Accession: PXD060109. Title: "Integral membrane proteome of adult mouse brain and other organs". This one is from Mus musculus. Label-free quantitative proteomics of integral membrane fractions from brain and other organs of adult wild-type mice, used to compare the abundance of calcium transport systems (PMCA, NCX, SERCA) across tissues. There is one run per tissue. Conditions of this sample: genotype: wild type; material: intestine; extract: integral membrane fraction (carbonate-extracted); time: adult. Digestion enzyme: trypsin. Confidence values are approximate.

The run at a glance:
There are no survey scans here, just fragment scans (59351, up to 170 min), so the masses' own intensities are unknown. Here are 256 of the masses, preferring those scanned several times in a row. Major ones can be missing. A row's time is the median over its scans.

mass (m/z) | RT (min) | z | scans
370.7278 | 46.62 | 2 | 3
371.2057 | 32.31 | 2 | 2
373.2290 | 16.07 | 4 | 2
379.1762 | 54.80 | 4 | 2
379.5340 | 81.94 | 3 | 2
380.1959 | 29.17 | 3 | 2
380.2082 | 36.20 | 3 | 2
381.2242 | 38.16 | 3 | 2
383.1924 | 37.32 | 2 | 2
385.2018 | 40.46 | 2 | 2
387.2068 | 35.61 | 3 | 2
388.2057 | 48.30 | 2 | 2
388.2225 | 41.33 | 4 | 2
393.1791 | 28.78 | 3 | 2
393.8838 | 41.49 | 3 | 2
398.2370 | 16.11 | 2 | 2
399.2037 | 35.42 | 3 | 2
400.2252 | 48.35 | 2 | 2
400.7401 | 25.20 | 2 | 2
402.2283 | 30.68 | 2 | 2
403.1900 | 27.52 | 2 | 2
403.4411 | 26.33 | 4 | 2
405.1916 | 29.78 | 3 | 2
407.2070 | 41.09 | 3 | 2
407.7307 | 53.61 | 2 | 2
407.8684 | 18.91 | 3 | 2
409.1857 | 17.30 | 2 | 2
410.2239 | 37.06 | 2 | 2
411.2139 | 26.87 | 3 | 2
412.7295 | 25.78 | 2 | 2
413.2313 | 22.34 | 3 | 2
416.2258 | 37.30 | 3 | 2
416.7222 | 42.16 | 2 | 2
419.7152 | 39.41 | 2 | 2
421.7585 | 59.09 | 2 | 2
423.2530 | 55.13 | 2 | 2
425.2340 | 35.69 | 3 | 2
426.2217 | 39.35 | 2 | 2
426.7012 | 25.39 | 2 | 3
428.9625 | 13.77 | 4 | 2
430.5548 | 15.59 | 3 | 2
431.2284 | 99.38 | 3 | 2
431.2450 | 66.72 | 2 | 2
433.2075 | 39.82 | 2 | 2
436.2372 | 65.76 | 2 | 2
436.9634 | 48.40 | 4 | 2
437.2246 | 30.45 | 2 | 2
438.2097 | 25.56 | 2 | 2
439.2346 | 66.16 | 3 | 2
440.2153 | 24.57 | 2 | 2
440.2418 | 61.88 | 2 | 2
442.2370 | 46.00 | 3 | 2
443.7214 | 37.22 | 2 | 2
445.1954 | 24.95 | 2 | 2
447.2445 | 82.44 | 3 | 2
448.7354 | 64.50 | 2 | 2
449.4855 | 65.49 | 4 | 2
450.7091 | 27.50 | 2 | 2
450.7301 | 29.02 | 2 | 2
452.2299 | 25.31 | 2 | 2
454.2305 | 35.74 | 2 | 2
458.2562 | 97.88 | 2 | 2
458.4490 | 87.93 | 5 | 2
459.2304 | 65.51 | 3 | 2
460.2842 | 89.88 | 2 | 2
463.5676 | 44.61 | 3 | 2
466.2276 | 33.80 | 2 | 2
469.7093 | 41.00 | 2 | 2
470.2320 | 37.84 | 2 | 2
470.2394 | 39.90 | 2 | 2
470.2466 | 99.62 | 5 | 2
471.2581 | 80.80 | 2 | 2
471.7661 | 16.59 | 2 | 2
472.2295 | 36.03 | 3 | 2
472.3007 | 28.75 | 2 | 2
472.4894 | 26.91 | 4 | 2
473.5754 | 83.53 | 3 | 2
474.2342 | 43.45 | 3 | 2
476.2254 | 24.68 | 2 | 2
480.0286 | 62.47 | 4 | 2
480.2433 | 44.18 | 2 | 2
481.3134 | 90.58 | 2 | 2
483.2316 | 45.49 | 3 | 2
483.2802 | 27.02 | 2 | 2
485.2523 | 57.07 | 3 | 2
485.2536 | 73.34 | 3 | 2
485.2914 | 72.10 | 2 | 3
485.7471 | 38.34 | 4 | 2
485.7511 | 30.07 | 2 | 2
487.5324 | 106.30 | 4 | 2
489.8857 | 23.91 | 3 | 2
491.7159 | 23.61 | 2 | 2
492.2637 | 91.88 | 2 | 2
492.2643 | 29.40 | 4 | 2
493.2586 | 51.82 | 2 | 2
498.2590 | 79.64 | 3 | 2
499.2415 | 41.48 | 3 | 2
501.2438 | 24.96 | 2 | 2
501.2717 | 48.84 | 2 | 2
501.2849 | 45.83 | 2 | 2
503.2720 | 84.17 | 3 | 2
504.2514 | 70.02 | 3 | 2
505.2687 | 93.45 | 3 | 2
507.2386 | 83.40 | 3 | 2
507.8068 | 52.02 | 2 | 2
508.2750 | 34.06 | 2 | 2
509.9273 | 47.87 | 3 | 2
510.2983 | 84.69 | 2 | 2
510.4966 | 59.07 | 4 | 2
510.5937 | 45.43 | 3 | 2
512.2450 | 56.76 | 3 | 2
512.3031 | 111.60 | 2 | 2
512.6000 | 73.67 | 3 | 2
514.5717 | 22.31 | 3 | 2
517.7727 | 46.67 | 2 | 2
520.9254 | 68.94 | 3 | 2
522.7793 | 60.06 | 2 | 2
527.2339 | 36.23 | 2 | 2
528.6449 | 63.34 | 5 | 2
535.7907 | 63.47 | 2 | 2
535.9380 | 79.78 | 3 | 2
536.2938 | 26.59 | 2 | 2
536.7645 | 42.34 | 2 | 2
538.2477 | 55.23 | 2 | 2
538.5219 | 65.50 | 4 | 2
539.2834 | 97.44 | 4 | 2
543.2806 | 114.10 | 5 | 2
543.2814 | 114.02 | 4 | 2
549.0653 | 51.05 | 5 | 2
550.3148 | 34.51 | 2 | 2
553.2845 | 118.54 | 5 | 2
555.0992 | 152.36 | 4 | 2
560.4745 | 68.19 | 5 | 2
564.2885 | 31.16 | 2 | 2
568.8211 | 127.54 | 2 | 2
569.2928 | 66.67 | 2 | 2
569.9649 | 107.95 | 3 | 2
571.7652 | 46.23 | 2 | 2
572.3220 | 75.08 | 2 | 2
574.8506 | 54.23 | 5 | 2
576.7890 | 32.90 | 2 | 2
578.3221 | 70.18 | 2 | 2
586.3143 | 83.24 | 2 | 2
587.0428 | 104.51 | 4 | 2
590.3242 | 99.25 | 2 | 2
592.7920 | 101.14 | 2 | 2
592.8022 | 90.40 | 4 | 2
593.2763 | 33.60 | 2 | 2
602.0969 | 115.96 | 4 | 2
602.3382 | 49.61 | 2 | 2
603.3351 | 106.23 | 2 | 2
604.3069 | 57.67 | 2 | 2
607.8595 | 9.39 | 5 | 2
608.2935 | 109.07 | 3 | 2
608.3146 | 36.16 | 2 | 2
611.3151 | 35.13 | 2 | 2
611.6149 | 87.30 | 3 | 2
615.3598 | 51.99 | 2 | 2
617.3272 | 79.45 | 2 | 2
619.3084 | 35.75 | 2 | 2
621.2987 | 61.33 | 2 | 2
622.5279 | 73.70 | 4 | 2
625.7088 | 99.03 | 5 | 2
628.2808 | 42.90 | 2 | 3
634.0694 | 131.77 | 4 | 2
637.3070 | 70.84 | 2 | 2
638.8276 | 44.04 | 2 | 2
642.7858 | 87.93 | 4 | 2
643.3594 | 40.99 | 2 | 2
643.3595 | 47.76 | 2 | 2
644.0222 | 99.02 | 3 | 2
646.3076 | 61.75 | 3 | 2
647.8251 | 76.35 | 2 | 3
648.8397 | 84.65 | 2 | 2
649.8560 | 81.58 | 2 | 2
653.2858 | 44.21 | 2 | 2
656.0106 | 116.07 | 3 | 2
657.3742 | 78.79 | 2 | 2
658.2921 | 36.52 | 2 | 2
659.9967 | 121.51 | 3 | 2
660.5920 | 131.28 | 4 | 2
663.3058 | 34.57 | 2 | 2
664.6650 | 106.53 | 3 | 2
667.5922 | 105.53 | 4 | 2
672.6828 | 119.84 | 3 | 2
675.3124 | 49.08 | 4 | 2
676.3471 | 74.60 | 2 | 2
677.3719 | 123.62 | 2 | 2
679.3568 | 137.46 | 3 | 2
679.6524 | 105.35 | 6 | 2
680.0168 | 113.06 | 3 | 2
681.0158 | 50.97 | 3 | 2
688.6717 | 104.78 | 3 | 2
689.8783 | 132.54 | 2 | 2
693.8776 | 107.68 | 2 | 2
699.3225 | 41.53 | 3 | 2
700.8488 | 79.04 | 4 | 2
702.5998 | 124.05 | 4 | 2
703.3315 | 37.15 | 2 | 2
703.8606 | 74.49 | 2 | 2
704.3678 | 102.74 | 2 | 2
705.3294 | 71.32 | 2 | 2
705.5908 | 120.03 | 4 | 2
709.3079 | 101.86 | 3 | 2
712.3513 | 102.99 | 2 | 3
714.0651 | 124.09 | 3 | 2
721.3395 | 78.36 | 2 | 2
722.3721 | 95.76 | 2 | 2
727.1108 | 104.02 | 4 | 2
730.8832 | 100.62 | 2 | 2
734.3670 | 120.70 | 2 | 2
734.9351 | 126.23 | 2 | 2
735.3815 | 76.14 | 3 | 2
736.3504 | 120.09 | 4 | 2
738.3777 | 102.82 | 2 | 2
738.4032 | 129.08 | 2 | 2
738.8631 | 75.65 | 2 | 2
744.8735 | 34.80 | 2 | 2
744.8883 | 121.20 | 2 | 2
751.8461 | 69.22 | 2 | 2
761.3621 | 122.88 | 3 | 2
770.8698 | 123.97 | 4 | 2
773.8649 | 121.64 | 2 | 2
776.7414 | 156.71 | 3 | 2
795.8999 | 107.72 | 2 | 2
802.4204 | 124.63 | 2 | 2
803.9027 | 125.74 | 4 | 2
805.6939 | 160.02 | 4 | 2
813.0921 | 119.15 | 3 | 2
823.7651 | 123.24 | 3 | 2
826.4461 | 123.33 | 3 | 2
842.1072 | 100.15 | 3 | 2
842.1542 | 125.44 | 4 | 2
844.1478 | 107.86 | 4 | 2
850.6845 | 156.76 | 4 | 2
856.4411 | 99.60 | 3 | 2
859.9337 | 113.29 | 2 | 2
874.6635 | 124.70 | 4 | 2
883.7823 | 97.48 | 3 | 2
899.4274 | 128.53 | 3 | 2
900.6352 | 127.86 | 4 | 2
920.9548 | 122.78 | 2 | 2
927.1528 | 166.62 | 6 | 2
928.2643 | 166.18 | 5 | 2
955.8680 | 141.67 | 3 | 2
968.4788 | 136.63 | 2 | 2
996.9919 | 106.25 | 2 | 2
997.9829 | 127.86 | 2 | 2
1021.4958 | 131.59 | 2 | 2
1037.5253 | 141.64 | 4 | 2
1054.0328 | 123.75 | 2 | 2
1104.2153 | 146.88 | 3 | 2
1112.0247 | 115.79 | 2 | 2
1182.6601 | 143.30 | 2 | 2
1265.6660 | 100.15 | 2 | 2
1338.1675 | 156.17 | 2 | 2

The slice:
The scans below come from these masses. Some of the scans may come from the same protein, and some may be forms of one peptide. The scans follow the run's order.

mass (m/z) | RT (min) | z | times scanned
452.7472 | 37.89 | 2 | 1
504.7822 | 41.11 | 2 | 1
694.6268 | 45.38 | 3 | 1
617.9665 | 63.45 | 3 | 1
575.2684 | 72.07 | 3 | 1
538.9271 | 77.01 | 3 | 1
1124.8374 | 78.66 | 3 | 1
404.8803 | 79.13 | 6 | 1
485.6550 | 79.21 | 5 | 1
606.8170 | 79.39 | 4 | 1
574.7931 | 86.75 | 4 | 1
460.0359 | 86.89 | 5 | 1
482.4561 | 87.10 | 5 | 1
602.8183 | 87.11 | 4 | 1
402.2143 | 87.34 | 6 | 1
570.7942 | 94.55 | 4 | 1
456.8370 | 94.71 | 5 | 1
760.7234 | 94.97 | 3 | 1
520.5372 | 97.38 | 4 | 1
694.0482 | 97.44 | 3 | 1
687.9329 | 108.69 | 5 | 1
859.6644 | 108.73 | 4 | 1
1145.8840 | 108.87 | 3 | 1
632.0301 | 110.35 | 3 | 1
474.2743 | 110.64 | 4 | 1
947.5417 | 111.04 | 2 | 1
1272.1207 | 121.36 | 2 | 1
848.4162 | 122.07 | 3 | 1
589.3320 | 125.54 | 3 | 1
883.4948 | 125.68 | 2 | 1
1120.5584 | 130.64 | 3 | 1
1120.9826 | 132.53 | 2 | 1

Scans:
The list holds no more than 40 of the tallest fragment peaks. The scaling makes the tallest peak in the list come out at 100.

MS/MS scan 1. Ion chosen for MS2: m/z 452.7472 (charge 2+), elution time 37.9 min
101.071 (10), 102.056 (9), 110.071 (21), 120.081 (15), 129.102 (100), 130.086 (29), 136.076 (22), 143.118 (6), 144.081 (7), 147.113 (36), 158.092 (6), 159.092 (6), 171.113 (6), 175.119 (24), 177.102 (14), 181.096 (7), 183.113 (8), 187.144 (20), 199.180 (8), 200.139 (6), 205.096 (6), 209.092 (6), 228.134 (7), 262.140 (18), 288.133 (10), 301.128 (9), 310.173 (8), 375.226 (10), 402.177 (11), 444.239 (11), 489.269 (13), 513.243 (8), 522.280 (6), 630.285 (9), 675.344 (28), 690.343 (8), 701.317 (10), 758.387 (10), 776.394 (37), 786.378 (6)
Peptide call: KTWNIDK, 99%
Source protein: Sucrase-isomaltase, intestinal (Mgam, A0A571BF69)
Identified fragments:
147.113  y1
262.140  y2
375.226  y3
489.269  y4
675.344  y5
776.394  y6
758.387  b6
129.102  y1-H2O
130.086  y1-NH3
513.243  b4-NH3
444.239  precursor-NH3^2
402.177  TWN internal
159.092  immonium W

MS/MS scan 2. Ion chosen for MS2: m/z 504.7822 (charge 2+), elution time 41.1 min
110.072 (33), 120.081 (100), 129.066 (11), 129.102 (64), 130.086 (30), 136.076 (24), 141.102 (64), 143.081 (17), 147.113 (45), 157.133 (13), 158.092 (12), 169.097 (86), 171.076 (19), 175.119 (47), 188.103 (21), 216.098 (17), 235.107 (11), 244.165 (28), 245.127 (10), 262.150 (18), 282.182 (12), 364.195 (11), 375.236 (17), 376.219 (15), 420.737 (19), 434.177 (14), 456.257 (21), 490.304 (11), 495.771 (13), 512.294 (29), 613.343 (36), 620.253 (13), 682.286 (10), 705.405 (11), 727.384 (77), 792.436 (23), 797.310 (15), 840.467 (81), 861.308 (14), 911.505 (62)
Peptide call: PALNTHLSR, 99%
Source protein: Sucrase-isomaltase, intestinal (Mgam, A0A571BF69)
Identified fragments:
175.119  y1
262.150  y2
375.236  y3
512.294  y4
613.343  y5
727.384  y6
364.195  y6^2
840.467  y7
420.737  y7^2
911.505  y8
456.257  y8^2
169.097  b2
282.182  b3
158.092  y1-NH3
245.127  y2-NH3
141.102  a2
188.103  NT-CO internal
216.098  NT internal
110.072  immonium H

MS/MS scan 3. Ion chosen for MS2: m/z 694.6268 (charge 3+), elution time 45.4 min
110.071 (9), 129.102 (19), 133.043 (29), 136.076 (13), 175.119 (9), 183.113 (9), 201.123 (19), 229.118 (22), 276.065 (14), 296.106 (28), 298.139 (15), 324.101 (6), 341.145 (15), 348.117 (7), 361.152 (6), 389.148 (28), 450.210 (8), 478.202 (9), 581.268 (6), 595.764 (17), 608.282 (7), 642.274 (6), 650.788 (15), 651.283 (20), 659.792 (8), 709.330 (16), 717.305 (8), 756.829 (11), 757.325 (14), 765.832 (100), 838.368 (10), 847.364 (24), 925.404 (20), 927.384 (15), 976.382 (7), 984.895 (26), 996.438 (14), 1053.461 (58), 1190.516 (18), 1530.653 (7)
Peptide call: IDC(cam)YPDQHGASETSC(pam)TAR, 55%
Source protein: Sucrase-isomaltase, intestinal (Mgam, A0A571BF69), if the peptide is right
Identified fragments:
175.119  y1
608.282  y5
709.330  y6
838.368  y7
925.404  y8
996.438  y9
1053.461  y10
1190.516  y11
595.764  y11^2
659.792  y12^2
717.305  y13^2
1530.653  y14
765.832  y14^2
847.364  y15^2
927.384  y16^2
984.895  y17^2
229.118  b2
389.148  b3
650.788  y12-H2O^2
651.283  y12-NH3^2
756.829  y14-H2O^2
757.325  y14-NH3^2
976.382  y17-NH3^2
201.123  a2
361.152  a3
276.065  DC(cam) internal
296.106  C(cam)Y-CO internal
324.101  C(cam)Y internal
341.145  PDQ internal
478.202  PDQH internal
110.071  immonium H
133.043  immonium C(cam)
136.076  immonium Y

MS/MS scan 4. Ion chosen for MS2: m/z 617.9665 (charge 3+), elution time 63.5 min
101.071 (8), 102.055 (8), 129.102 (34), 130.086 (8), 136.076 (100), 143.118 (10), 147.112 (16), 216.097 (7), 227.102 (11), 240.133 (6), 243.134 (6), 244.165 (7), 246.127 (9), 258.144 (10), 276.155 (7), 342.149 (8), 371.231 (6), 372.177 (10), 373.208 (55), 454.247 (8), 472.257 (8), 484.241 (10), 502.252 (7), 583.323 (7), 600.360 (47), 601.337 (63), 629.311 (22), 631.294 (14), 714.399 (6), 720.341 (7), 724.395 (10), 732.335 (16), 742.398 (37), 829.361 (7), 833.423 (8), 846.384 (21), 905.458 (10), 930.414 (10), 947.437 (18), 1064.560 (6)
Peptide call: KEIEELYTNTEEPEK, 99%
Source protein: Sucrase-isomaltase, intestinal (Mgam, A0A571BF69)
Identified fragments:
147.112  y1
276.155  y2
373.208  y3
502.252  y4
631.294  y5
732.335  y6
846.384  y7
947.437  y8
258.144  b2
371.231  b3
629.311  b5
742.398  b6
905.458  b7
129.102  y1-H2O
130.086  y1-NH3
484.241  y4-H2O
829.361  y7-NH3
930.414  y8-NH3
240.133  b2-H2O
724.395  b6-H2O
714.399  a6
216.097  TN internal
227.102  EP internal
243.134  EI internal
372.177  EIE internal
102.055  immonium E
136.076  immonium Y

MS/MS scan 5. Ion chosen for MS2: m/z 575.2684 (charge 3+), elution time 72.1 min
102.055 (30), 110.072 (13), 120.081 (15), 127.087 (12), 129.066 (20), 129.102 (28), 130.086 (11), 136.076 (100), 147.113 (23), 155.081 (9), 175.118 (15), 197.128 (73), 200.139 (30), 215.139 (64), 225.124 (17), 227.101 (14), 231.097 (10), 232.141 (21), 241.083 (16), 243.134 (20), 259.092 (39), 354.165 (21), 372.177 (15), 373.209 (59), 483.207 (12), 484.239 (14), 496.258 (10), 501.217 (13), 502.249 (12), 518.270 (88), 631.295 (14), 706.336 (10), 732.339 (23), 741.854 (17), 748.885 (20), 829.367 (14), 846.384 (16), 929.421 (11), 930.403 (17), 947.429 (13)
Relative to scan 4, this peptide measures about 128.09 Da lighter. The peaks in common include scan 4's y1, y3, y4, y5, y6, y7 and y8. Shifted by that mass: scan 4's b3 to 243.134 (b2 here), b5 to 501.217 (b4 here).
Peptide call: EIEELYTNTEEPEK, 99%
Source protein: Sucrase-isomaltase, intestinal (Mgam, A0A571BF69)
Identified fragments:
147.113  y1
373.209  y3
502.249  y4
631.295  y5
732.339  y6
846.384  y7
947.429  y8
243.134  b2
372.177  b3
501.217  b4
129.102  y1-H2O
130.086  y1-NH3
484.239  y4-H2O
829.367  y7-NH3
929.421  y8-H2O
930.403  y8-NH3
225.124  b2-H2O
354.165  b3-H2O
483.207  b4-H2O
102.055  a1
215.139  a2
227.101  EP internal
231.097  TE internal
241.083  EE-H2O internal
259.092  EE internal
136.076  immonium Y

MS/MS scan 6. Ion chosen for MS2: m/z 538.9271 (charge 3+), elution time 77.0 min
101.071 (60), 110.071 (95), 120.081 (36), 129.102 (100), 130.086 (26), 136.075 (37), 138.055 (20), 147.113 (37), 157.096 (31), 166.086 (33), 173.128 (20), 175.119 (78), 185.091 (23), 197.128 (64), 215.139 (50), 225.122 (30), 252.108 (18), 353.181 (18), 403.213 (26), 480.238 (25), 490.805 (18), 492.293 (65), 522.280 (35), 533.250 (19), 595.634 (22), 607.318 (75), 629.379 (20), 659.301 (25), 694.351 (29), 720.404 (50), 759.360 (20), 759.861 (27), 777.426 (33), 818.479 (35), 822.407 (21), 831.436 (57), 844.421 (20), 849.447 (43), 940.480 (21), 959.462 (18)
Peptide call: PSLGWDHQVEQYR, 99%
Source protein: Sucrase-isomaltase, intestinal (Mgam, A0A571BF69)
Identified fragments:
175.119  y1
694.351  y5
822.407  y6
959.462  y7
480.238  y7^2
659.301  y10^2
759.360  y12^2
185.091  b2
157.096  a2
533.250  precursor-NH3^3
101.071  immonium Q
110.071  immonium H
136.075  immonium Y
759.861  y12^2 M+1

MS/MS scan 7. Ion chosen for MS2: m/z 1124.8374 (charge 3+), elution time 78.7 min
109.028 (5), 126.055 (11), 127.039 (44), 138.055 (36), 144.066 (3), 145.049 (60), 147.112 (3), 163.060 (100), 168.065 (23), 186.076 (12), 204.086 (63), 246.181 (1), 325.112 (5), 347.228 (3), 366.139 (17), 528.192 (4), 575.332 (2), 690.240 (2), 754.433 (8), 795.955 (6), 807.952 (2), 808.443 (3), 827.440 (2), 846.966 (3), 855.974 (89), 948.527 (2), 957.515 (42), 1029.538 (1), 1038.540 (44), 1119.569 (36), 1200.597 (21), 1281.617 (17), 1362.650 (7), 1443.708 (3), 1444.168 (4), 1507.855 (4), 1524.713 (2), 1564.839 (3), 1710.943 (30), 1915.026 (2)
Peptide call: IFGTRPLYN(HexNAc2Hex9)VTVK, 90%
Source protein: Sucrase-isomaltase, intestinal (Mgam, A0A571BF69)
Identified fragments:
147.112  y1
246.181  y2
347.228  y3
575.332  b5
948.527  b8
138.055  HexNAc fragment oxonium
144.066  HexNAc fragment oxonium
168.065  HexNAc-2H2O oxonium
186.076  HexNAc-H2O oxonium
204.086  HexNAc oxonium
366.139  HexHexNAc oxonium
528.192  Hex2HexNAc oxonium
754.433  Y0^2
855.974  Y1^2
957.515  Y2^2
1038.540  Y3^2
1119.569  Y4^2
1200.597  Y5^2
1507.855  Y0
1710.943  Y1

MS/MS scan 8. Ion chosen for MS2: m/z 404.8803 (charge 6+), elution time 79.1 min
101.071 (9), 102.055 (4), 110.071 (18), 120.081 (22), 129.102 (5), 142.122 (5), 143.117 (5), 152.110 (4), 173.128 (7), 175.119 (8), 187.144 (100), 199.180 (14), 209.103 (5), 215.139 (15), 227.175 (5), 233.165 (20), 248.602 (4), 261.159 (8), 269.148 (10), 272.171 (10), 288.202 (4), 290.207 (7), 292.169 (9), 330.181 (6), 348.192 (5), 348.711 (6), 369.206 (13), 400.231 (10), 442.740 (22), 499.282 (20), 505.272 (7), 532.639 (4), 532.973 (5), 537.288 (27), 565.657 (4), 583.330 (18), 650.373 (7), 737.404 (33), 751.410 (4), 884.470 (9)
Peptide call: AHM(ox)EGSTVVRPLLHEFVSDRK, 90%
Source protein: Sucrase-isomaltase, intestinal (Mgam, A0A571BF69)
Identified fragments:
152.110  y2^2
505.272  y4
751.410  y6
532.639  y13^3
565.657  y14^3
209.103  b2
129.102  y1-H2O
400.231  y3-H2O
102.055  immonium E
110.071  immonium H
120.081  immonium F
532.973  y13^3 M+1
Further peaks fit a co-eluting peptide: TIIFSIHQPR, charge 3, m/z 404.57; its peaks: y1 175.119, b2 215.139, y2 272.171, y4 537.288, y5 650.373, y6 737.404, y7 884.470

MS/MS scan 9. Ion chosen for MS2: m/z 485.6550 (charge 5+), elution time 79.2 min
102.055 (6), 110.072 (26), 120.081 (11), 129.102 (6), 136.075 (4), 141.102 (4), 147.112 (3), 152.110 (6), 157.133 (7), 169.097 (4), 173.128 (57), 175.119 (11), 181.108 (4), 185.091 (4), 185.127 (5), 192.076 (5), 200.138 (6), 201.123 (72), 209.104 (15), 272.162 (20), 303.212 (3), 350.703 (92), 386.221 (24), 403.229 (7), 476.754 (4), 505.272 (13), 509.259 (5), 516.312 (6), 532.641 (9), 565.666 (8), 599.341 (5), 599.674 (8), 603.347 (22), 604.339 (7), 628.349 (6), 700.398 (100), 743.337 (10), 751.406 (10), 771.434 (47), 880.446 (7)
Same neutral mass as scan 8, at another charge and at about the same time. Recurring here: scan 8's b2, y2^2, y4, y6, y13^3 and y14^3.
Peptide call: AHM(ox)EGSTVVRPLLHEFVSDRK, 99%
Source protein: Sucrase-isomaltase, intestinal (Mgam, A0A571BF69)
Identified fragments:
147.112  y1
303.212  y2
152.110  y2^2
505.272  y4
169.097  y4^3
604.339  y5
751.406  y6
880.446  y7
509.259  y8^2
532.641  y13^3
565.666  y14^3
599.341  y15^3
628.349  y16^3
209.104  b2
129.102  y1-H2O
181.108  a2
102.055  immonium E
110.072  immonium H
120.081  immonium F
599.674  y15^3 M+1
Further peaks fit a co-eluting peptide: SLAPSILDR, charge 2, m/z 486.28; its peaks: y1 175.119, b2 201.123, y3 403.229, y4 516.312, y5 603.347, y6 700.398, y7 771.434

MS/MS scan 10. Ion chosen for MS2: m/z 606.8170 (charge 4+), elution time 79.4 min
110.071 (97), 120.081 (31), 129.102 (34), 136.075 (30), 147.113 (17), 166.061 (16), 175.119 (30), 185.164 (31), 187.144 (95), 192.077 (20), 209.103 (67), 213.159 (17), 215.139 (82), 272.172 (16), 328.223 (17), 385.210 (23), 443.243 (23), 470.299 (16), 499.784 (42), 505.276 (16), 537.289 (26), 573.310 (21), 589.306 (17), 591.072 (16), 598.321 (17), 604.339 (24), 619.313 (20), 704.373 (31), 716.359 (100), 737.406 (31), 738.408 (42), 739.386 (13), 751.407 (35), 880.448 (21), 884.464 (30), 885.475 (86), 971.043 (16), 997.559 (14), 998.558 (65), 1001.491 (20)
Same neutral mass as scan 9, in a different charge state and at about the same time. Shared peaks include that scan's b2, y1, y4, y5, y6 and y7.
Peptide call: AHM(ox)EGSTVVRPLLHEFVSDRK, 90%
Source protein: Sucrase-isomaltase, intestinal (Mgam, A0A571BF69)
Identified fragments:
147.113  y1
505.276  y4
604.339  y5
751.407  y6
880.448  y7
739.386  y19^3
209.103  b2
704.373  b13^2
129.102  y1-H2O
110.071  immonium H
120.081  immonium F
Further peaks fit a co-eluting peptide: TIIFSIHQPR, charge 2, m/z 606.35; its peaks: y1 175.119, b2 215.139, y2 272.172, b3 328.223, y4 537.289, y6 737.406, y8 997.559

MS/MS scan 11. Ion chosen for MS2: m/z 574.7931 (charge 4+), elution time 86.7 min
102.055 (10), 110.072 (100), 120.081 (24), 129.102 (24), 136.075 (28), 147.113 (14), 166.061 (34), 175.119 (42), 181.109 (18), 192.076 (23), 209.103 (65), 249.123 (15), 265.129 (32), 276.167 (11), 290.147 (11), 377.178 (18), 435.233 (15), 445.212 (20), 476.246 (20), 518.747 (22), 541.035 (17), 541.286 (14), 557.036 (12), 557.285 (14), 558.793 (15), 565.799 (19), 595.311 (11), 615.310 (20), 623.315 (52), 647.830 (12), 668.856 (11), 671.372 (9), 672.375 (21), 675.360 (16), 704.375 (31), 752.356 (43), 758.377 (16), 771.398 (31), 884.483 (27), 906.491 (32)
Compared with scan 8, this peptide measures about 128.09 Da lighter. The peaks in common include that scan's b2. Shifted by that mass: that scan's y4 to 377.178 (y3 here), y6 to 623.315 (y5 here).
Peptide call: AHM(ox)EGSTVVRPLLHEFVSDR, 99%
Source protein: Sucrase-isomaltase, intestinal (Mgam, A0A571BF69)
Identified fragments:
175.119  y1
290.147  y2
377.178  y3
476.246  y4
623.315  y5
752.356  y6
445.212  y7^2
906.491  y16^2
557.036  y19^4
209.103  b2
647.830  b12^2
704.375  b13^2
181.109  a2
558.793  precursor-CH4SO^4
102.055  immonium E
110.072  immonium H
120.081  immonium F
557.285  y19^4 M+1

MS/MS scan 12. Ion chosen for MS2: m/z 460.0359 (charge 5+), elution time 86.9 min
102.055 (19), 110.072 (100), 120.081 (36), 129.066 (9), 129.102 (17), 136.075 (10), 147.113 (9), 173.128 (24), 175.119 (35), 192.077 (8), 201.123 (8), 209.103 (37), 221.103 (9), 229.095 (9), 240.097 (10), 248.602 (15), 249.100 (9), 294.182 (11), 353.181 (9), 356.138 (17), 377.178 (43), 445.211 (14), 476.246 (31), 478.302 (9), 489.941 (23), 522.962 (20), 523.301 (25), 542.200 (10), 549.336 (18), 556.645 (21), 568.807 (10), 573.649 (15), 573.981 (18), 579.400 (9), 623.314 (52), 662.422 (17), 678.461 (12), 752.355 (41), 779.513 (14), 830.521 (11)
The same neutral mass as scan 11, in a different charge state and at about the same time. Recurring here: scan 11's b2, y1, y3, y4, y5, y6 and y7^2.
Peptide call: AHM(ox)EGSTVVRPLLHEFVSDR, 99%
Source protein: Sucrase-isomaltase, intestinal (Mgam, A0A571BF69)
Identified fragments:
175.119  y1
377.178  y3
476.246  y4
623.314  y5
752.355  y6
445.211  y7^2
489.941  y12^3
522.962  y13^3
556.645  y14^3
209.103  b2
356.138  b3
542.200  b5
173.128  TV-CO internal
201.123  TV internal
102.055  immonium E
110.072  immonium H
120.081  immonium F
523.301  y13^3 M+1

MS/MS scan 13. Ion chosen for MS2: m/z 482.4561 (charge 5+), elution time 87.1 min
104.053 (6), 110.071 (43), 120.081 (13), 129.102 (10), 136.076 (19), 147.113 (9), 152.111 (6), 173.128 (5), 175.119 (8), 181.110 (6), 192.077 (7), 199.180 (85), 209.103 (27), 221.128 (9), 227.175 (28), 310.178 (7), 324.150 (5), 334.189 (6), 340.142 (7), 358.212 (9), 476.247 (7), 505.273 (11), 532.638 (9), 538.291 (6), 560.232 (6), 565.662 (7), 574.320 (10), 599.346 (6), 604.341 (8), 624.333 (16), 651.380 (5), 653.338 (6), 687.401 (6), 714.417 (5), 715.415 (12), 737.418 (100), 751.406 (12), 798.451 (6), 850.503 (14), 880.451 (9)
Relative to scan 8, this peptide measures about 15.99 Da lighter. The peaks in common include scan 8's b2, y2^2, y4, y6, y13^3 and y14^3.
Peptide call: AHMEGSTVVRPLLHEFVSDRK, 99%
Source protein: Sucrase-isomaltase, intestinal (Mgam, A0A571BF69)
Identified fragments:
147.113  y1
152.111  y2^2
505.273  y4
604.341  y5
751.406  y6
880.451  y7
798.451  y13^2
532.638  y13^3
565.662  y14^3
599.346  y15^3
209.103  b2
340.142  b3
129.102  y1-H2O
181.110  a2
104.053  immonium M
110.071  immonium H
120.081  immonium F

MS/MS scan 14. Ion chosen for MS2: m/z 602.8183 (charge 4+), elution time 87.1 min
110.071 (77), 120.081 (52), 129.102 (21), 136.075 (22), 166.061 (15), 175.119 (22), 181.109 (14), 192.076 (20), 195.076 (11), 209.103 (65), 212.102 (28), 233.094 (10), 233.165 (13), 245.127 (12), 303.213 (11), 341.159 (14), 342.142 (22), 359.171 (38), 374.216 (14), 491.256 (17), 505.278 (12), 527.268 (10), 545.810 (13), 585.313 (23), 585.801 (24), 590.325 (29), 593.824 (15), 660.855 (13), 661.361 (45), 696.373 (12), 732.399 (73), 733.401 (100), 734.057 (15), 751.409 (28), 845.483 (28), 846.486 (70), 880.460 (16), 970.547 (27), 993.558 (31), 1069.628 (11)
Same neutral mass as scan 13, in a different charge state and at about the same time. Recurring here: that scan's b2, y4, y6 and y7.
Peptide call: AHMEGSTVVRPLLHEFVSDRK, 90%
Source protein: Sucrase-isomaltase, intestinal (Mgam, A0A571BF69)
Identified fragments:
303.213  y2
505.278  y4
751.409  y6
880.460  y7
970.547  y17^2
734.057  y19^3
209.103  b2
696.373  b13^2
129.102  y1-H2O
733.401  y6-H2O
181.109  a2
341.159  SDR-H2O internal
359.171  SDR internal
110.071  immonium H
120.081  immonium F

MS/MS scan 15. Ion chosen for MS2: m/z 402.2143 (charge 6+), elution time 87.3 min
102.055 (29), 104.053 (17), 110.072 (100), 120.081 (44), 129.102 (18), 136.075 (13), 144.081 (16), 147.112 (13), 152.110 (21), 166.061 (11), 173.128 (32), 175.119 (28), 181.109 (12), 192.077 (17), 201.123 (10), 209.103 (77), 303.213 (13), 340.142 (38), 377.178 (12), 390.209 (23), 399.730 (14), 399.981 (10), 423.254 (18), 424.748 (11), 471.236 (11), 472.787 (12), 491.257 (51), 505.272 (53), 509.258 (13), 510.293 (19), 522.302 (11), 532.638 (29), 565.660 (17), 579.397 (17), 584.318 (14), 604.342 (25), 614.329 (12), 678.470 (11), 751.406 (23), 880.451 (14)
Same neutral mass as scan 14, in a different charge state and at about the same time. Shared peaks include scan 14's b2, y2, y4, y6 and y7.
Peptide call: AHMEGSTVVRPLLHEFVSDRK, 98%
Source protein: Sucrase-isomaltase, intestinal (Mgam, A0A571BF69)
Identified fragments:
147.112  y1
303.213  y2
152.110  y2^2
505.272  y4
604.342  y5
751.406  y6
880.451  y7
509.258  y8^2
532.638  y13^3
565.660  y14^3
209.103  b2
340.142  b3
129.102  y1-H2O
181.109  a2
173.128  TV-CO internal
201.123  TV internal
102.055  immonium E
104.053  immonium M
110.072  immonium H
120.081  immonium F

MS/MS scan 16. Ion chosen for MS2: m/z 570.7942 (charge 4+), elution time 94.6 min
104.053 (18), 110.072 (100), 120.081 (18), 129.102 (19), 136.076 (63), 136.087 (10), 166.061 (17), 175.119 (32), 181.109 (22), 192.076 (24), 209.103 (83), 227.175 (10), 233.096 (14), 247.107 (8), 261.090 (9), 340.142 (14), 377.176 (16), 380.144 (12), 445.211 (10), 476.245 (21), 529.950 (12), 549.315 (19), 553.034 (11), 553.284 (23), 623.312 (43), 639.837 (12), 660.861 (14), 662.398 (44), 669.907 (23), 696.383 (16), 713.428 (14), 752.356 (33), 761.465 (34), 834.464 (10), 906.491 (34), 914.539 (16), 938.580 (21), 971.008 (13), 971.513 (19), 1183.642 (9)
Relative to scan 12, the neutral mass is about 16.00 Da lighter. The peaks in common include that scan's b2, y1, y3, y4, y5, y6 and y7^2. Moved by the same mass: that scan's b3 to 340.142.
Peptide call: AHMEGSTVVRPLLHEFVSDR, 99%
Source protein: Sucrase-isomaltase, intestinal (Mgam, A0A571BF69)
Identified fragments:
175.119  y1
377.176  y3
476.245  y4
623.312  y5
752.356  y6
445.211  y7^2
834.464  y14^2
906.491  y16^2
971.008  y17^2
553.034  y19^4
209.103  b2
340.142  b3
639.837  b12^2
696.383  b13^2
553.284  b15^3
181.109  a2
227.175  LL internal
233.096  ME-CO internal
261.090  ME internal
104.053  immonium M
110.072  immonium H
120.081  immonium F
971.513  y17^2 M+1

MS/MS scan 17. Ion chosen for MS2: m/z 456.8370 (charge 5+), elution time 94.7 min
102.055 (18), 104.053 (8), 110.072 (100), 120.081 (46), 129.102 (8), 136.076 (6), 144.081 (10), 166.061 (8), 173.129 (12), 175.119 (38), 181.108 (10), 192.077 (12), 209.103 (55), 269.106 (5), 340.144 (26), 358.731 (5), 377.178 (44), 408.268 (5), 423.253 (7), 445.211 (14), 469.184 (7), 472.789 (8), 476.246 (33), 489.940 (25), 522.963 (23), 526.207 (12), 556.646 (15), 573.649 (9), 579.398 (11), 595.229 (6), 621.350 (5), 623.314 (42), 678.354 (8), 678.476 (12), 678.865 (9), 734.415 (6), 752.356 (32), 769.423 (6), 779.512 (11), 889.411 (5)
Same neutral mass as scan 16, in a different charge state and at about the same time. Shared peaks include scan 16's b2, b3, y1, y3, y4, y5, y6 and y7^2.
Peptide call: AHMEGSTVVRPLLHEFVSDR, 99%
Source protein: Sucrase-isomaltase, intestinal (Mgam, A0A571BF69)
Identified fragments:
175.119  y1
377.178  y3
476.246  y4
623.314  y5
752.356  y6
889.411  y7
445.211  y7^2
489.940  y12^3
522.963  y13^3
556.646  y14^3
209.103  b2
340.144  b3
469.184  b4
526.207  b5
595.229  b6-H2O
181.108  a2
269.106  HM internal
102.055  immonium E
104.053  immonium M
110.072  immonium H
120.081  immonium F

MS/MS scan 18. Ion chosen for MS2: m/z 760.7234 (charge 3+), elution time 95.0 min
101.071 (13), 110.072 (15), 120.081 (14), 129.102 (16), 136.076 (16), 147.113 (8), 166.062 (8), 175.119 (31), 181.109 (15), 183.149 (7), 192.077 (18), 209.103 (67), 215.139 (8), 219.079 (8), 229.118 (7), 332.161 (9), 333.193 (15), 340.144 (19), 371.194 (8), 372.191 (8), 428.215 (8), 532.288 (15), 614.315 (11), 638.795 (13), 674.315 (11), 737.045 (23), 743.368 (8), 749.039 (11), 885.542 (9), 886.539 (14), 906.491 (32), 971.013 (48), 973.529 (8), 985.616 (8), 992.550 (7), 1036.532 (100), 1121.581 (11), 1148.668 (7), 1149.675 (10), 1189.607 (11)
Same neutral mass as scan 17, at another charge and at about the same time. Recurring here: scan 17's b2, b3 and y1.
Peptide call: AHMEGSTVVRPLLHEFVSDR, 60%
Source protein: Sucrase-isomaltase, intestinal (Mgam, A0A571BF69), if the peptide is right
Identified fragments:
175.119  y1
906.491  y16^2
971.013  y17^2
1036.532  y18^2
737.045  y19^3
209.103  b2
340.144  b3
181.109  a2
110.072  immonium H
120.081  immonium F

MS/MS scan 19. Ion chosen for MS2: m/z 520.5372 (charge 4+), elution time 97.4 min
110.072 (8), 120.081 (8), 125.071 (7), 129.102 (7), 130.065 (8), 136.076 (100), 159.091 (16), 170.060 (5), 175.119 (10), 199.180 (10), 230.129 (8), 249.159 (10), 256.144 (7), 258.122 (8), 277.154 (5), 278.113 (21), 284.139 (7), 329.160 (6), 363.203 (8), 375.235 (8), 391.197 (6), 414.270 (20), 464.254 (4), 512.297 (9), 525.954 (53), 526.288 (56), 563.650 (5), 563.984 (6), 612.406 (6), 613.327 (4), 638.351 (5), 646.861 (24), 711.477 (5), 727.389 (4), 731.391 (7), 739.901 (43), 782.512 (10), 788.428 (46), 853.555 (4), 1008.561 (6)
Compared with scan 2, this peptide measures about 1070.57 Da heavier. Shared peaks include that scan's y1, y3, y4 and y6.
Peptide call: GGYILPWQRPALNTHLSR, 99%
Source protein: Sucrase-isomaltase, intestinal (Mgam, A0A571BF69)
Identified fragments:
175.119  y1
375.235  y3
512.297  y4
727.389  y6
1008.561  y9
646.861  y11^2
739.901  y12^2
788.428  y13^2
525.954  y13^3
563.650  y14^3
278.113  b3
391.197  b4
638.351  y11-NH3^2
731.391  y12-NH3^2
363.203  a4
249.159  YI-CO internal
256.144  PW-CO internal
277.154  YI internal
284.139  PW internal
110.072  immonium H
136.076  immonium Y
159.091  immonium W
526.288  y13^3 M+1
563.984  y14^3 M+1
Further peaks fit a co-eluting peptide: WAAVVVPLGK, charge 2, m/z 520.32; its peaks: b2 258.122, b3 329.160, y4 414.270, y6 612.406, y7 711.477, y8 782.512, y9 853.555

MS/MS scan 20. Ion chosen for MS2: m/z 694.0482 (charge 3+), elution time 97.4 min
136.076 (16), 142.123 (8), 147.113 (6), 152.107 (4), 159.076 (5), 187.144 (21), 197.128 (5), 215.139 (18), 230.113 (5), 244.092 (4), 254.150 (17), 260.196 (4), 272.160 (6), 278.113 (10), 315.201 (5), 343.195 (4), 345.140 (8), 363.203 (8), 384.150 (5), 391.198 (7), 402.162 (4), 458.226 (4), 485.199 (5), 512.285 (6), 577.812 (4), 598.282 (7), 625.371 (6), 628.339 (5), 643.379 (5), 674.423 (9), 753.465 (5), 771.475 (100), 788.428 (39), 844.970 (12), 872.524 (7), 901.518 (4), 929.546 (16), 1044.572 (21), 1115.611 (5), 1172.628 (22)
Peptide call: GGYILPWQRPALNTHLSR picked at isotope +1, 60%
Source protein: Sucrase-isomaltase, intestinal (Mgam, A0A571BF69), if the peptide is right
Identified fragments:
788.428  y13^2
844.970  y14^2
901.518  y15^2
278.113  b3
391.198  b4
363.203  a4
136.076  immonium Y

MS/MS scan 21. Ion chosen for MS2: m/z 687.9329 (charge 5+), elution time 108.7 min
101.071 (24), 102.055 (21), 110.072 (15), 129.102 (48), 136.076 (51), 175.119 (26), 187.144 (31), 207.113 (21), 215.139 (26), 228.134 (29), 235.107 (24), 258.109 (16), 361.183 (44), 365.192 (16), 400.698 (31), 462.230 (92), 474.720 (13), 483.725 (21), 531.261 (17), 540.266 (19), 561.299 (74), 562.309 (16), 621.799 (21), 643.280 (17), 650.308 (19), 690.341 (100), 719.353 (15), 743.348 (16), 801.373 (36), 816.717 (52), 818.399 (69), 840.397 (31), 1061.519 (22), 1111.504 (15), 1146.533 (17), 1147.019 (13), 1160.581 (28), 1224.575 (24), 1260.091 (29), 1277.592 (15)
Peptide call: VQHYDVHSLYGWSQTRPTYEAVQEVTGER, 99%
Source protein: Sucrase-isomaltase, intestinal (Mgam, A0A571BF69)
Identified fragments:
175.119  y1
361.183  y3
462.230  y4
561.299  y5
690.341  y6
818.399  y7
228.134  b2
365.192  b3
643.280  b5
483.725  b8^2
540.266  b9^2
621.799  b10^2
650.308  b11^2
743.348  b12^2
719.353  b18^3
1224.575  b20^2
816.717  b20^3
1260.091  b21^2
840.397  b21^3
801.373  y7-NH3
400.698  y7-H2O^2
474.720  b8-H2O^2
1061.519  b9-H2O
531.261  b9-H2O^2
258.109  QE internal
101.071  immonium Q
102.055  immonium E
110.072  immonium H
136.076  immonium Y

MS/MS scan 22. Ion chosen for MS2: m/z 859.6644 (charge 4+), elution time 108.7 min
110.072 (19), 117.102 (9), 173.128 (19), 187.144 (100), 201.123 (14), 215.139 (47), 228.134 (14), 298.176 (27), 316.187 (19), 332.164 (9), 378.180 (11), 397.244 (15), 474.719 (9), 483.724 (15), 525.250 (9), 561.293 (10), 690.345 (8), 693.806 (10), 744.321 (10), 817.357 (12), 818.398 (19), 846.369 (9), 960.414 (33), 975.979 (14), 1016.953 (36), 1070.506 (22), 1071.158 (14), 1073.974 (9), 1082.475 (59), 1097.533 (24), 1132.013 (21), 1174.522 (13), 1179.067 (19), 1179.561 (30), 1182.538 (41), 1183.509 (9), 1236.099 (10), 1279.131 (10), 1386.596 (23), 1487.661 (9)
Same neutral mass as scan 21, at another charge and at about the same time. Shared peaks include scan 21's b2, b8^2, y5, y6 and y7.
Peptide call: VQHYDVHSLYGWSQTRPTYEAVQEVTGER, 90%
Source protein: Sucrase-isomaltase, intestinal (Mgam, A0A571BF69)
Identified fragments:
561.293  y5
690.345  y6
818.398  y7
975.979  y17^2
1097.533  y19^2
1179.067  y20^2
1279.131  y22^2
228.134  b2
483.724  b8^2
474.719  b8-H2O^2
110.072  immonium H
1179.561  y20^2 M+1

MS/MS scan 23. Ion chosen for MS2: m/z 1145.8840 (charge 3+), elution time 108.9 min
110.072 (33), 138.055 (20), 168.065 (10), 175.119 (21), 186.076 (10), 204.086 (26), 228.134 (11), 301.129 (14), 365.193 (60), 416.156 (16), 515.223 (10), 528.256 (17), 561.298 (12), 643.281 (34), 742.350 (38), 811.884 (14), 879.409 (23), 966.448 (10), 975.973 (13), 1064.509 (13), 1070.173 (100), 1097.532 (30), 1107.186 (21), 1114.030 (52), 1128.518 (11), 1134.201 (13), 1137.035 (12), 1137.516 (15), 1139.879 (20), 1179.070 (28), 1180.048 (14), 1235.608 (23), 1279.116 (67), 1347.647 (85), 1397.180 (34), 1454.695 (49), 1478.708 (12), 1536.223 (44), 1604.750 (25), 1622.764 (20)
The same neutral mass as scan 22, in a different charge state and at about the same time. Recurring here: scan 22's b2, y5, y17^2, y19^2, y20^2 and y22^2.
Peptide call: VQHYDVHSLYGWSQTRPTYEAVQEVTGER, 90%
Source protein: Sucrase-isomaltase, intestinal (Mgam, A0A571BF69)
Identified fragments:
175.119  y1
561.298  y5
1478.708  y13
975.973  y17^2
1097.532  y19^2
1179.070  y20^2
1235.608  y21^2
1279.116  y22^2
1347.647  y23^2
1397.180  y24^2
1454.695  y25^2
1536.223  y26^2
1604.750  y27^2
1070.173  y27^3
228.134  b2
365.193  b3
528.256  b4
643.281  b5
742.350  b6
879.409  b7
966.448  b8
1622.764  b28-NH3^2
1139.879  precursor-H2O^3
301.129  HY internal
416.156  HYD internal
515.223  HYDV internal
110.072  immonium H

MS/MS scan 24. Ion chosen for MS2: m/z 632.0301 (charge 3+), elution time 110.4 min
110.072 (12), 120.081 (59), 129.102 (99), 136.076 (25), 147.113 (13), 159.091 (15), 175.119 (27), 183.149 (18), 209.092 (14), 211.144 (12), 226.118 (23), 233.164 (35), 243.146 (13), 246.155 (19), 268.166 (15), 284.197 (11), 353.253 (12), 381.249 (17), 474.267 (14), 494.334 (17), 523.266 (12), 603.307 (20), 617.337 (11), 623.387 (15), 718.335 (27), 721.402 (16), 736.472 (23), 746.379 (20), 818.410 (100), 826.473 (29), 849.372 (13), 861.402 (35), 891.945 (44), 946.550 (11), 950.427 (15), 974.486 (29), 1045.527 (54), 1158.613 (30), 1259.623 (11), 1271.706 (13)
Peptide call: KNPLGLLIALDENKEAR, 99%
Source protein: Sucrase-isomaltase, intestinal (Mgam, A0A571BF69)
Identified fragments:
175.119  y1
246.155  y2
617.337  y5
746.379  y6
861.402  y7
974.486  y8
1045.527  y9
523.266  y9^2
1158.613  y10
1271.706  y11
721.402  y13^2
826.473  y15^2
243.146  b2
623.387  b6
736.472  b7
226.118  b2-NH3
268.166  PLG internal
284.197  LGL internal
381.249  PLGL internal
494.334  PLGLL internal

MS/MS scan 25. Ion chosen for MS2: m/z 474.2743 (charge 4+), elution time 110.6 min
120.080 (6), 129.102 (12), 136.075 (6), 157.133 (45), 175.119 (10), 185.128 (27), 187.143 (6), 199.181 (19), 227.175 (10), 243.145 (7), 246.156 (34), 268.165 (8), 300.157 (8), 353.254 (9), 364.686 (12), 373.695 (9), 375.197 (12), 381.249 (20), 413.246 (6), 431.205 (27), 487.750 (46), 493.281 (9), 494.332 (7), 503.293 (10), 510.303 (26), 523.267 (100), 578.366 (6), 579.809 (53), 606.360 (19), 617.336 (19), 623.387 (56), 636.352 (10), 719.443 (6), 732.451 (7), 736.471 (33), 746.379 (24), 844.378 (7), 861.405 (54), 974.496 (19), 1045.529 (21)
Same neutral mass as scan 24, in a different charge state and at about the same time. Shared peaks include scan 24's y1, y2, y5, y6, y7, y8, y9 and y9^2.
Peptide call: KNPLGLLIALDENKEAR, 99%
Source protein: Sucrase-isomaltase, intestinal (Mgam, A0A571BF69)
Identified fragments:
175.119  y1
246.156  y2
375.197  y3
503.293  y4
617.336  y5
746.379  y6
373.695  y6^2
861.405  y7
431.205  y7^2
974.496  y8
487.750  y8^2
1045.529  y9
523.267  y9^2
579.809  y10^2
636.352  y11^2
243.145  b2
510.303  b5
623.387  b6
736.471  b7
364.686  y6-H2O^2
844.378  y7-NH3
493.281  b5-NH3
606.360  b6-NH3
719.443  b7-NH3
157.133  IA-CO internal
185.128  IA internal
199.181  LL-CO internal
227.175  LL internal
268.165  PLG internal
300.157  ALD internal
381.249  PLGL internal
494.332  PLGLL internal

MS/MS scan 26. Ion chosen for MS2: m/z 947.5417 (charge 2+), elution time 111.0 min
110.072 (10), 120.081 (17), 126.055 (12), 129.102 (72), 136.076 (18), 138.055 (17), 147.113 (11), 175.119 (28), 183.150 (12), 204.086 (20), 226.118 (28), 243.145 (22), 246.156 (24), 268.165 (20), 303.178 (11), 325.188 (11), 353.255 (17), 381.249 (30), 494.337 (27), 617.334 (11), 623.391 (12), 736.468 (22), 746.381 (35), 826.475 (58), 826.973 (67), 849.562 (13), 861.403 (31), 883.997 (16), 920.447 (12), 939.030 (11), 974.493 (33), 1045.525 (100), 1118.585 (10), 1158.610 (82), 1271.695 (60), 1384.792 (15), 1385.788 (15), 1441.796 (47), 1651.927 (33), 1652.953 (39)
The same neutral mass as scan 24, at another charge. Shared peaks include scan 24's y5, y6, y7, y8, y9, y10, y11 and y15^2.
Peptide call: KNPLGLLIALDENKEAR, 99%
Source protein: Sucrase-isomaltase, intestinal (Mgam, A0A571BF69)
Identified fragments:
175.119  y1
246.156  y2
617.334  y5
746.381  y6
861.403  y7
974.493  y8
1045.525  y9
1158.610  y10
1271.695  y11
1384.792  y12
1441.796  y13
1651.927  y15
826.475  y15^2
243.145  b2
623.391  b6
736.468  b7
849.562  b8
226.118  b2-NH3
939.030  precursor-NH3^2
268.165  PLG internal
325.188  NPL internal
381.249  PLGL internal
494.337  PLGLL internal
826.973  y15^2 M+1
1385.788  y12 M+1

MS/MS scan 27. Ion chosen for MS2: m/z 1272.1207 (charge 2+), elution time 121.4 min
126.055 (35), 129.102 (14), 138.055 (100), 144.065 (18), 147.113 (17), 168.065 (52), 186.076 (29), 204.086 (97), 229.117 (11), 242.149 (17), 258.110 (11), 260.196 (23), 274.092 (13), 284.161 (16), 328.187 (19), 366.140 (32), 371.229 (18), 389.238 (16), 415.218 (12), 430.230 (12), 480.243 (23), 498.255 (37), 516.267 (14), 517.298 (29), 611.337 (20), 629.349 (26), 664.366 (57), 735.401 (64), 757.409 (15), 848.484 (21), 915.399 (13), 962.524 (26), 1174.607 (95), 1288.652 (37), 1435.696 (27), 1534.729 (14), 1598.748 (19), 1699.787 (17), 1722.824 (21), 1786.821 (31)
Peptide call: LDVSTLQSTYM(ox)NPDNLAFQEIK, 99%
Source protein: Sucrase-isomaltase, intestinal (Mgam, A0A571BF69)
Identified fragments:
147.113  y1
260.196  y2
389.238  y3
517.298  y4
664.366  y5
735.401  y6
848.484  y7
962.524  y8
1174.607  y10
1288.652  y11
1435.696  y12
1598.748  y13
1699.787  y14
1786.821  y15
229.117  b2
328.187  b3
415.218  b4
516.267  b5
629.349  b6
757.409  b7
129.102  y1-H2O
371.229  y3-H2O
1722.824  y15-CH4SO
498.255  b5-H2O
611.337  b6-H2O
242.149  LQ internal
258.110  QE internal
430.230  STLQ internal

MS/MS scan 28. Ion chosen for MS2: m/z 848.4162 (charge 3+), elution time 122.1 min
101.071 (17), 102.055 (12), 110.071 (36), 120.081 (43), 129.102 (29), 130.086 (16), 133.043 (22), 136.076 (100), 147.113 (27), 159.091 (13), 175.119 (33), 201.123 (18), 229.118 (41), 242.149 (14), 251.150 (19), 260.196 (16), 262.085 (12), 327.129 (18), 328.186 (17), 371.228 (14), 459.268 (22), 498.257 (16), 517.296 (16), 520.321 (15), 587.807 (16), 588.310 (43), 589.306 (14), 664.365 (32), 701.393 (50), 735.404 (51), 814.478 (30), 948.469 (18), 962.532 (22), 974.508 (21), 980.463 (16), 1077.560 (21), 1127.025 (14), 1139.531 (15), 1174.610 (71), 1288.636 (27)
Same neutral mass as scan 27, in a different charge state. Recurring here: scan 27's b3, y1, y2, y4, y5, y6, y8 and y10.
Peptide call: LDVSTLQSTYM(ox)NPDNLAFQEIK, 99%
Source protein: Sucrase-isomaltase, intestinal (Mgam, A0A571BF69)
Identified fragments:
147.113  y1
260.196  y2
517.296  y4
664.365  y5
735.404  y6
962.532  y8
1077.560  y9
1174.610  y10
587.807  y10^2
229.118  b2
328.186  b3
129.102  y1-H2O
130.086  y1-NH3
371.228  y3-H2O
498.257  b5-H2O
201.123  a2
242.149  LQ internal
262.085  M(ox)N internal
327.129  NPD internal
101.071  immonium Q
102.055  immonium E
120.081  immonium F
136.076  immonium Y

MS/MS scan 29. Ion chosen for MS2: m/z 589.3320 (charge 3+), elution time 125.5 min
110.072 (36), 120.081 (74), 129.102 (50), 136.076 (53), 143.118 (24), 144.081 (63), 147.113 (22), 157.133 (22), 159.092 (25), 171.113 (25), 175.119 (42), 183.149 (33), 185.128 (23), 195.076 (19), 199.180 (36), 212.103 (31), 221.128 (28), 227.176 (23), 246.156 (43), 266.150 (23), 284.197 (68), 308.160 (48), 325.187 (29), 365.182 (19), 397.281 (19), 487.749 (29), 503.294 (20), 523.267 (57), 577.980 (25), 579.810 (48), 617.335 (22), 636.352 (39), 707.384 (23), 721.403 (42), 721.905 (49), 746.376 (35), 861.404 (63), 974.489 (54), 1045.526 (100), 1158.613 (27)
Compared with scan 25, this peptide measures about 128.09 Da lighter. Recurring here: that scan's y6, y7, y8, y8^2, y9, y9^2, y10^2 and y11^2.
Peptide call: NPLGLLIALDENKEAR, 99%
Source protein: Sucrase-isomaltase, intestinal (Mgam, A0A571BF69)
Identified fragments:
175.119  y1
246.156  y2
503.294  y4
617.335  y5
746.376  y6
861.404  y7
974.489  y8
487.749  y8^2
1045.526  y9
523.267  y9^2
1158.613  y10
579.810  y10^2
636.352  y11^2
721.403  y13^2
212.103  b2
325.187  b3
195.076  b2-NH3
308.160  b3-NH3
365.182  b4-NH3
143.118  LG-CO internal
157.133  IA-CO internal
171.113  LG internal
185.128  IA internal
199.180  LL-CO internal
227.176  LL internal
284.197  LGL internal
397.281  LGLL internal
721.905  y13^2 M+1

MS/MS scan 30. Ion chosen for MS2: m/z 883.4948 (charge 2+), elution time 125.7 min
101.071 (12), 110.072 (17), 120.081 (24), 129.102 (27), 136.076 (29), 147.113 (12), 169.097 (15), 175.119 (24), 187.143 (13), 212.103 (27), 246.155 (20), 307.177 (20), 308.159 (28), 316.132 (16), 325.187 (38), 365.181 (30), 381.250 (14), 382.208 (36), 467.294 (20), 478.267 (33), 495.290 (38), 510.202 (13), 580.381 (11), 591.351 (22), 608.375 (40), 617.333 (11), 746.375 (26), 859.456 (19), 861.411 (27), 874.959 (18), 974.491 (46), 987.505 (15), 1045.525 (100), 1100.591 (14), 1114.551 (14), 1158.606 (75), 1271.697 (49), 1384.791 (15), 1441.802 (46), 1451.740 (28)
The same neutral mass as scan 29, in a different charge state and at about the same time. Shared peaks include that scan's y1, y2, y5, y6, y7, y8, y9 and y10.
Peptide call: NPLGLLIALDENKEAR, 99%
Source protein: Sucrase-isomaltase, intestinal (Mgam, A0A571BF69)
Identified fragments:
175.119  y1
246.155  y2
617.333  y5
746.375  y6
861.411  y7
974.491  y8
1045.525  y9
1158.606  y10
1271.697  y11
1384.791  y12
1441.802  y13
212.103  b2
325.187  b3
382.208  b4
495.290  b5
608.375  b6
307.177  b3-H2O
308.159  b3-NH3
365.181  b4-NH3
478.267  b5-NH3
591.351  b6-NH3
467.294  a5
580.381  a6
381.250  PLGL internal

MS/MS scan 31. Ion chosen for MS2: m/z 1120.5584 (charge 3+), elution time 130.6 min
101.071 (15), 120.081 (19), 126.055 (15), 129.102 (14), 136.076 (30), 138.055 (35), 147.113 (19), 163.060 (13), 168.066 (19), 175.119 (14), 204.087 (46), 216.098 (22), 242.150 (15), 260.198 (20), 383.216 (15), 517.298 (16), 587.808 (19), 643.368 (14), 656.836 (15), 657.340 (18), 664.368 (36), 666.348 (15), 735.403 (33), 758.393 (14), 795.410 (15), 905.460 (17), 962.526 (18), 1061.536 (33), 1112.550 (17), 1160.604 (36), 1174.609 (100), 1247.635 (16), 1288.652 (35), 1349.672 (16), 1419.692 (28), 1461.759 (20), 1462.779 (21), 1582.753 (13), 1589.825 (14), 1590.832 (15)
Relative to scan 27, this peptide measures about 816.43 Da heavier. Recurring here: scan 27's y1, y2, y4, y5, y6, y8, y10 and y11.
Peptide call: FSVTQNRLDVSTLQSTYMNPDNLAFQEIK, 99%
Source protein: Sucrase-isomaltase, intestinal (Mgam, A0A571BF69)
Identified fragments:
147.113  y1
260.198  y2
517.298  y4
664.368  y5
735.403  y6
962.526  y8
1174.609  y10
587.808  y10^2
1288.652  y11
1419.692  y12
1582.753  y13
1061.536  b9
1160.604  b10
1247.635  b11
1461.759  b13
1589.825  b14
795.410  b14^2
129.102  y1-H2O
216.098  QS internal
242.150  LQ internal
101.071  immonium Q
120.081  immonium F
136.076  immonium Y
1590.832  b14 M+1

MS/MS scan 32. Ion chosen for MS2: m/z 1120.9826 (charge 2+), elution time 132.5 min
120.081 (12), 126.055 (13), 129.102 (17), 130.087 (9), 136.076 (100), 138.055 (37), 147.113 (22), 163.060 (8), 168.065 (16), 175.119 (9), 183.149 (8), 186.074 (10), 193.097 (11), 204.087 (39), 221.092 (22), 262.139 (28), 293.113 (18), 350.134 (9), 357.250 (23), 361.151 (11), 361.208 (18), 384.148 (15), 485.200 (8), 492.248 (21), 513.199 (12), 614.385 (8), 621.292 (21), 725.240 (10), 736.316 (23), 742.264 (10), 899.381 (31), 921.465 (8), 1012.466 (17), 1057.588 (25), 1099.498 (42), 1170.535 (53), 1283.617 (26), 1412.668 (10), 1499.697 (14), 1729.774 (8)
Peptide call: YGYENDSEIASLYDEMVDK, 99%
Source protein: Sucrase-isomaltase, intestinal (Mgam, A0A571BF69)
Identified fragments:
147.113  y1
262.139  y2
361.208  y3
492.248  y4
621.292  y5
736.316  y6
899.381  y7
1012.466  y8
1099.498  y9
1170.535  y10
1283.617  y11
1412.668  y12
1499.697  y13
221.092  b2
513.199  b4
742.264  b6
129.102  y1-H2O
130.087  y1-NH3
725.240  b6-NH3
193.097  a2
485.200  a4
293.113  YE internal
350.134  GYE internal
136.076  immonium Y

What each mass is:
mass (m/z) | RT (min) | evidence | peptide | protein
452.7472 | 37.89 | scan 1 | KTWNIDK | Mgam
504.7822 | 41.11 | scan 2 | PALNTHLSR | Mgam
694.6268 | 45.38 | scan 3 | IDC(cam)YPDQHGASETSC(pam)TAR (uncertain) | Mgam, if the peptide is right
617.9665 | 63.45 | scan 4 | KEIEELYTNTEEPEK | Mgam
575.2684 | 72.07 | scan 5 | EIEELYTNTEEPEK | Mgam
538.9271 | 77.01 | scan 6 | PSLGWDHQVEQYR | Mgam
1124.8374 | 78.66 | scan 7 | IFGTRPLYN(HexNAc2Hex9)VTVK | Mgam
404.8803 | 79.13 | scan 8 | AHM(ox)EGSTVVRPLLHEFVSDRK | Mgam
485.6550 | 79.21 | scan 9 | AHM(ox)EGSTVVRPLLHEFVSDRK | Mgam
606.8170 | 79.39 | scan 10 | AHM(ox)EGSTVVRPLLHEFVSDRK | Mgam
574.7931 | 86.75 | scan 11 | AHM(ox)EGSTVVRPLLHEFVSDR | Mgam
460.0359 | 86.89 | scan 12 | AHM(ox)EGSTVVRPLLHEFVSDR | Mgam
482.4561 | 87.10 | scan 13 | AHMEGSTVVRPLLHEFVSDRK | Mgam
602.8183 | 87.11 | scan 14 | AHMEGSTVVRPLLHEFVSDRK | Mgam
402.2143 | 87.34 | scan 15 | AHMEGSTVVRPLLHEFVSDRK | Mgam
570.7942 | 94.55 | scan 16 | AHMEGSTVVRPLLHEFVSDR | Mgam
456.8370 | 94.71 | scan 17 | AHMEGSTVVRPLLHEFVSDR | Mgam
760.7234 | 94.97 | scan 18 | AHMEGSTVVRPLLHEFVSDR (uncertain) | Mgam, if the peptide is right
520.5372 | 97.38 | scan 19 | GGYILPWQRPALNTHLSR | Mgam
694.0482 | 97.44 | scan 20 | GGYILPWQRPALNTHLSR picked at isotope +1 (uncertain) | Mgam, if the peptide is right
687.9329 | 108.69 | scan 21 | VQHYDVHSLYGWSQTRPTYEAVQEVTGER | Mgam
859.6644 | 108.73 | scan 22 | VQHYDVHSLYGWSQTRPTYEAVQEVTGER | Mgam
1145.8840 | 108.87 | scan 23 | VQHYDVHSLYGWSQTRPTYEAVQEVTGER | Mgam
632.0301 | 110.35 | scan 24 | KNPLGLLIALDENKEAR | Mgam
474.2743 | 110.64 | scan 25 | KNPLGLLIALDENKEAR | Mgam
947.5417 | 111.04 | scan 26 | KNPLGLLIALDENKEAR | Mgam
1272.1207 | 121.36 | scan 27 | LDVSTLQSTYM(ox)NPDNLAFQEIK | Mgam
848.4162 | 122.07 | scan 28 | LDVSTLQSTYM(ox)NPDNLAFQEIK | Mgam
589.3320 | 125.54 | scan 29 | NPLGLLIALDENKEAR | Mgam
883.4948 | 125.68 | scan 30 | NPLGLLIALDENKEAR | Mgam
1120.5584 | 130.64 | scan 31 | FSVTQNRLDVSTLQSTYMNPDNLAFQEIK | Mgam
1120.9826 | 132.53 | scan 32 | YGYENDSEIASLYDEMVDK | Mgam

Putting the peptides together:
- Scans 1, 2, 4, 5, 6, 7, 8, 9, 10, 11, 12, 13, 14, 15, 16, 17, 19, 21, 22, 23, 24, 25, 26, 27, 28, 29, 30, 31 and 32: 15 peptides of Sucrase-isomaltase, intestinal (Mgam, A0A571BF69). These scans cover residues 2120-2138, 2234-2246, 2265-2279, 2345-2373, 2495-2521, 2582-2616 and 2638-2679 of its 3616 residues. Scans 3, 18 and 20 may belong here too.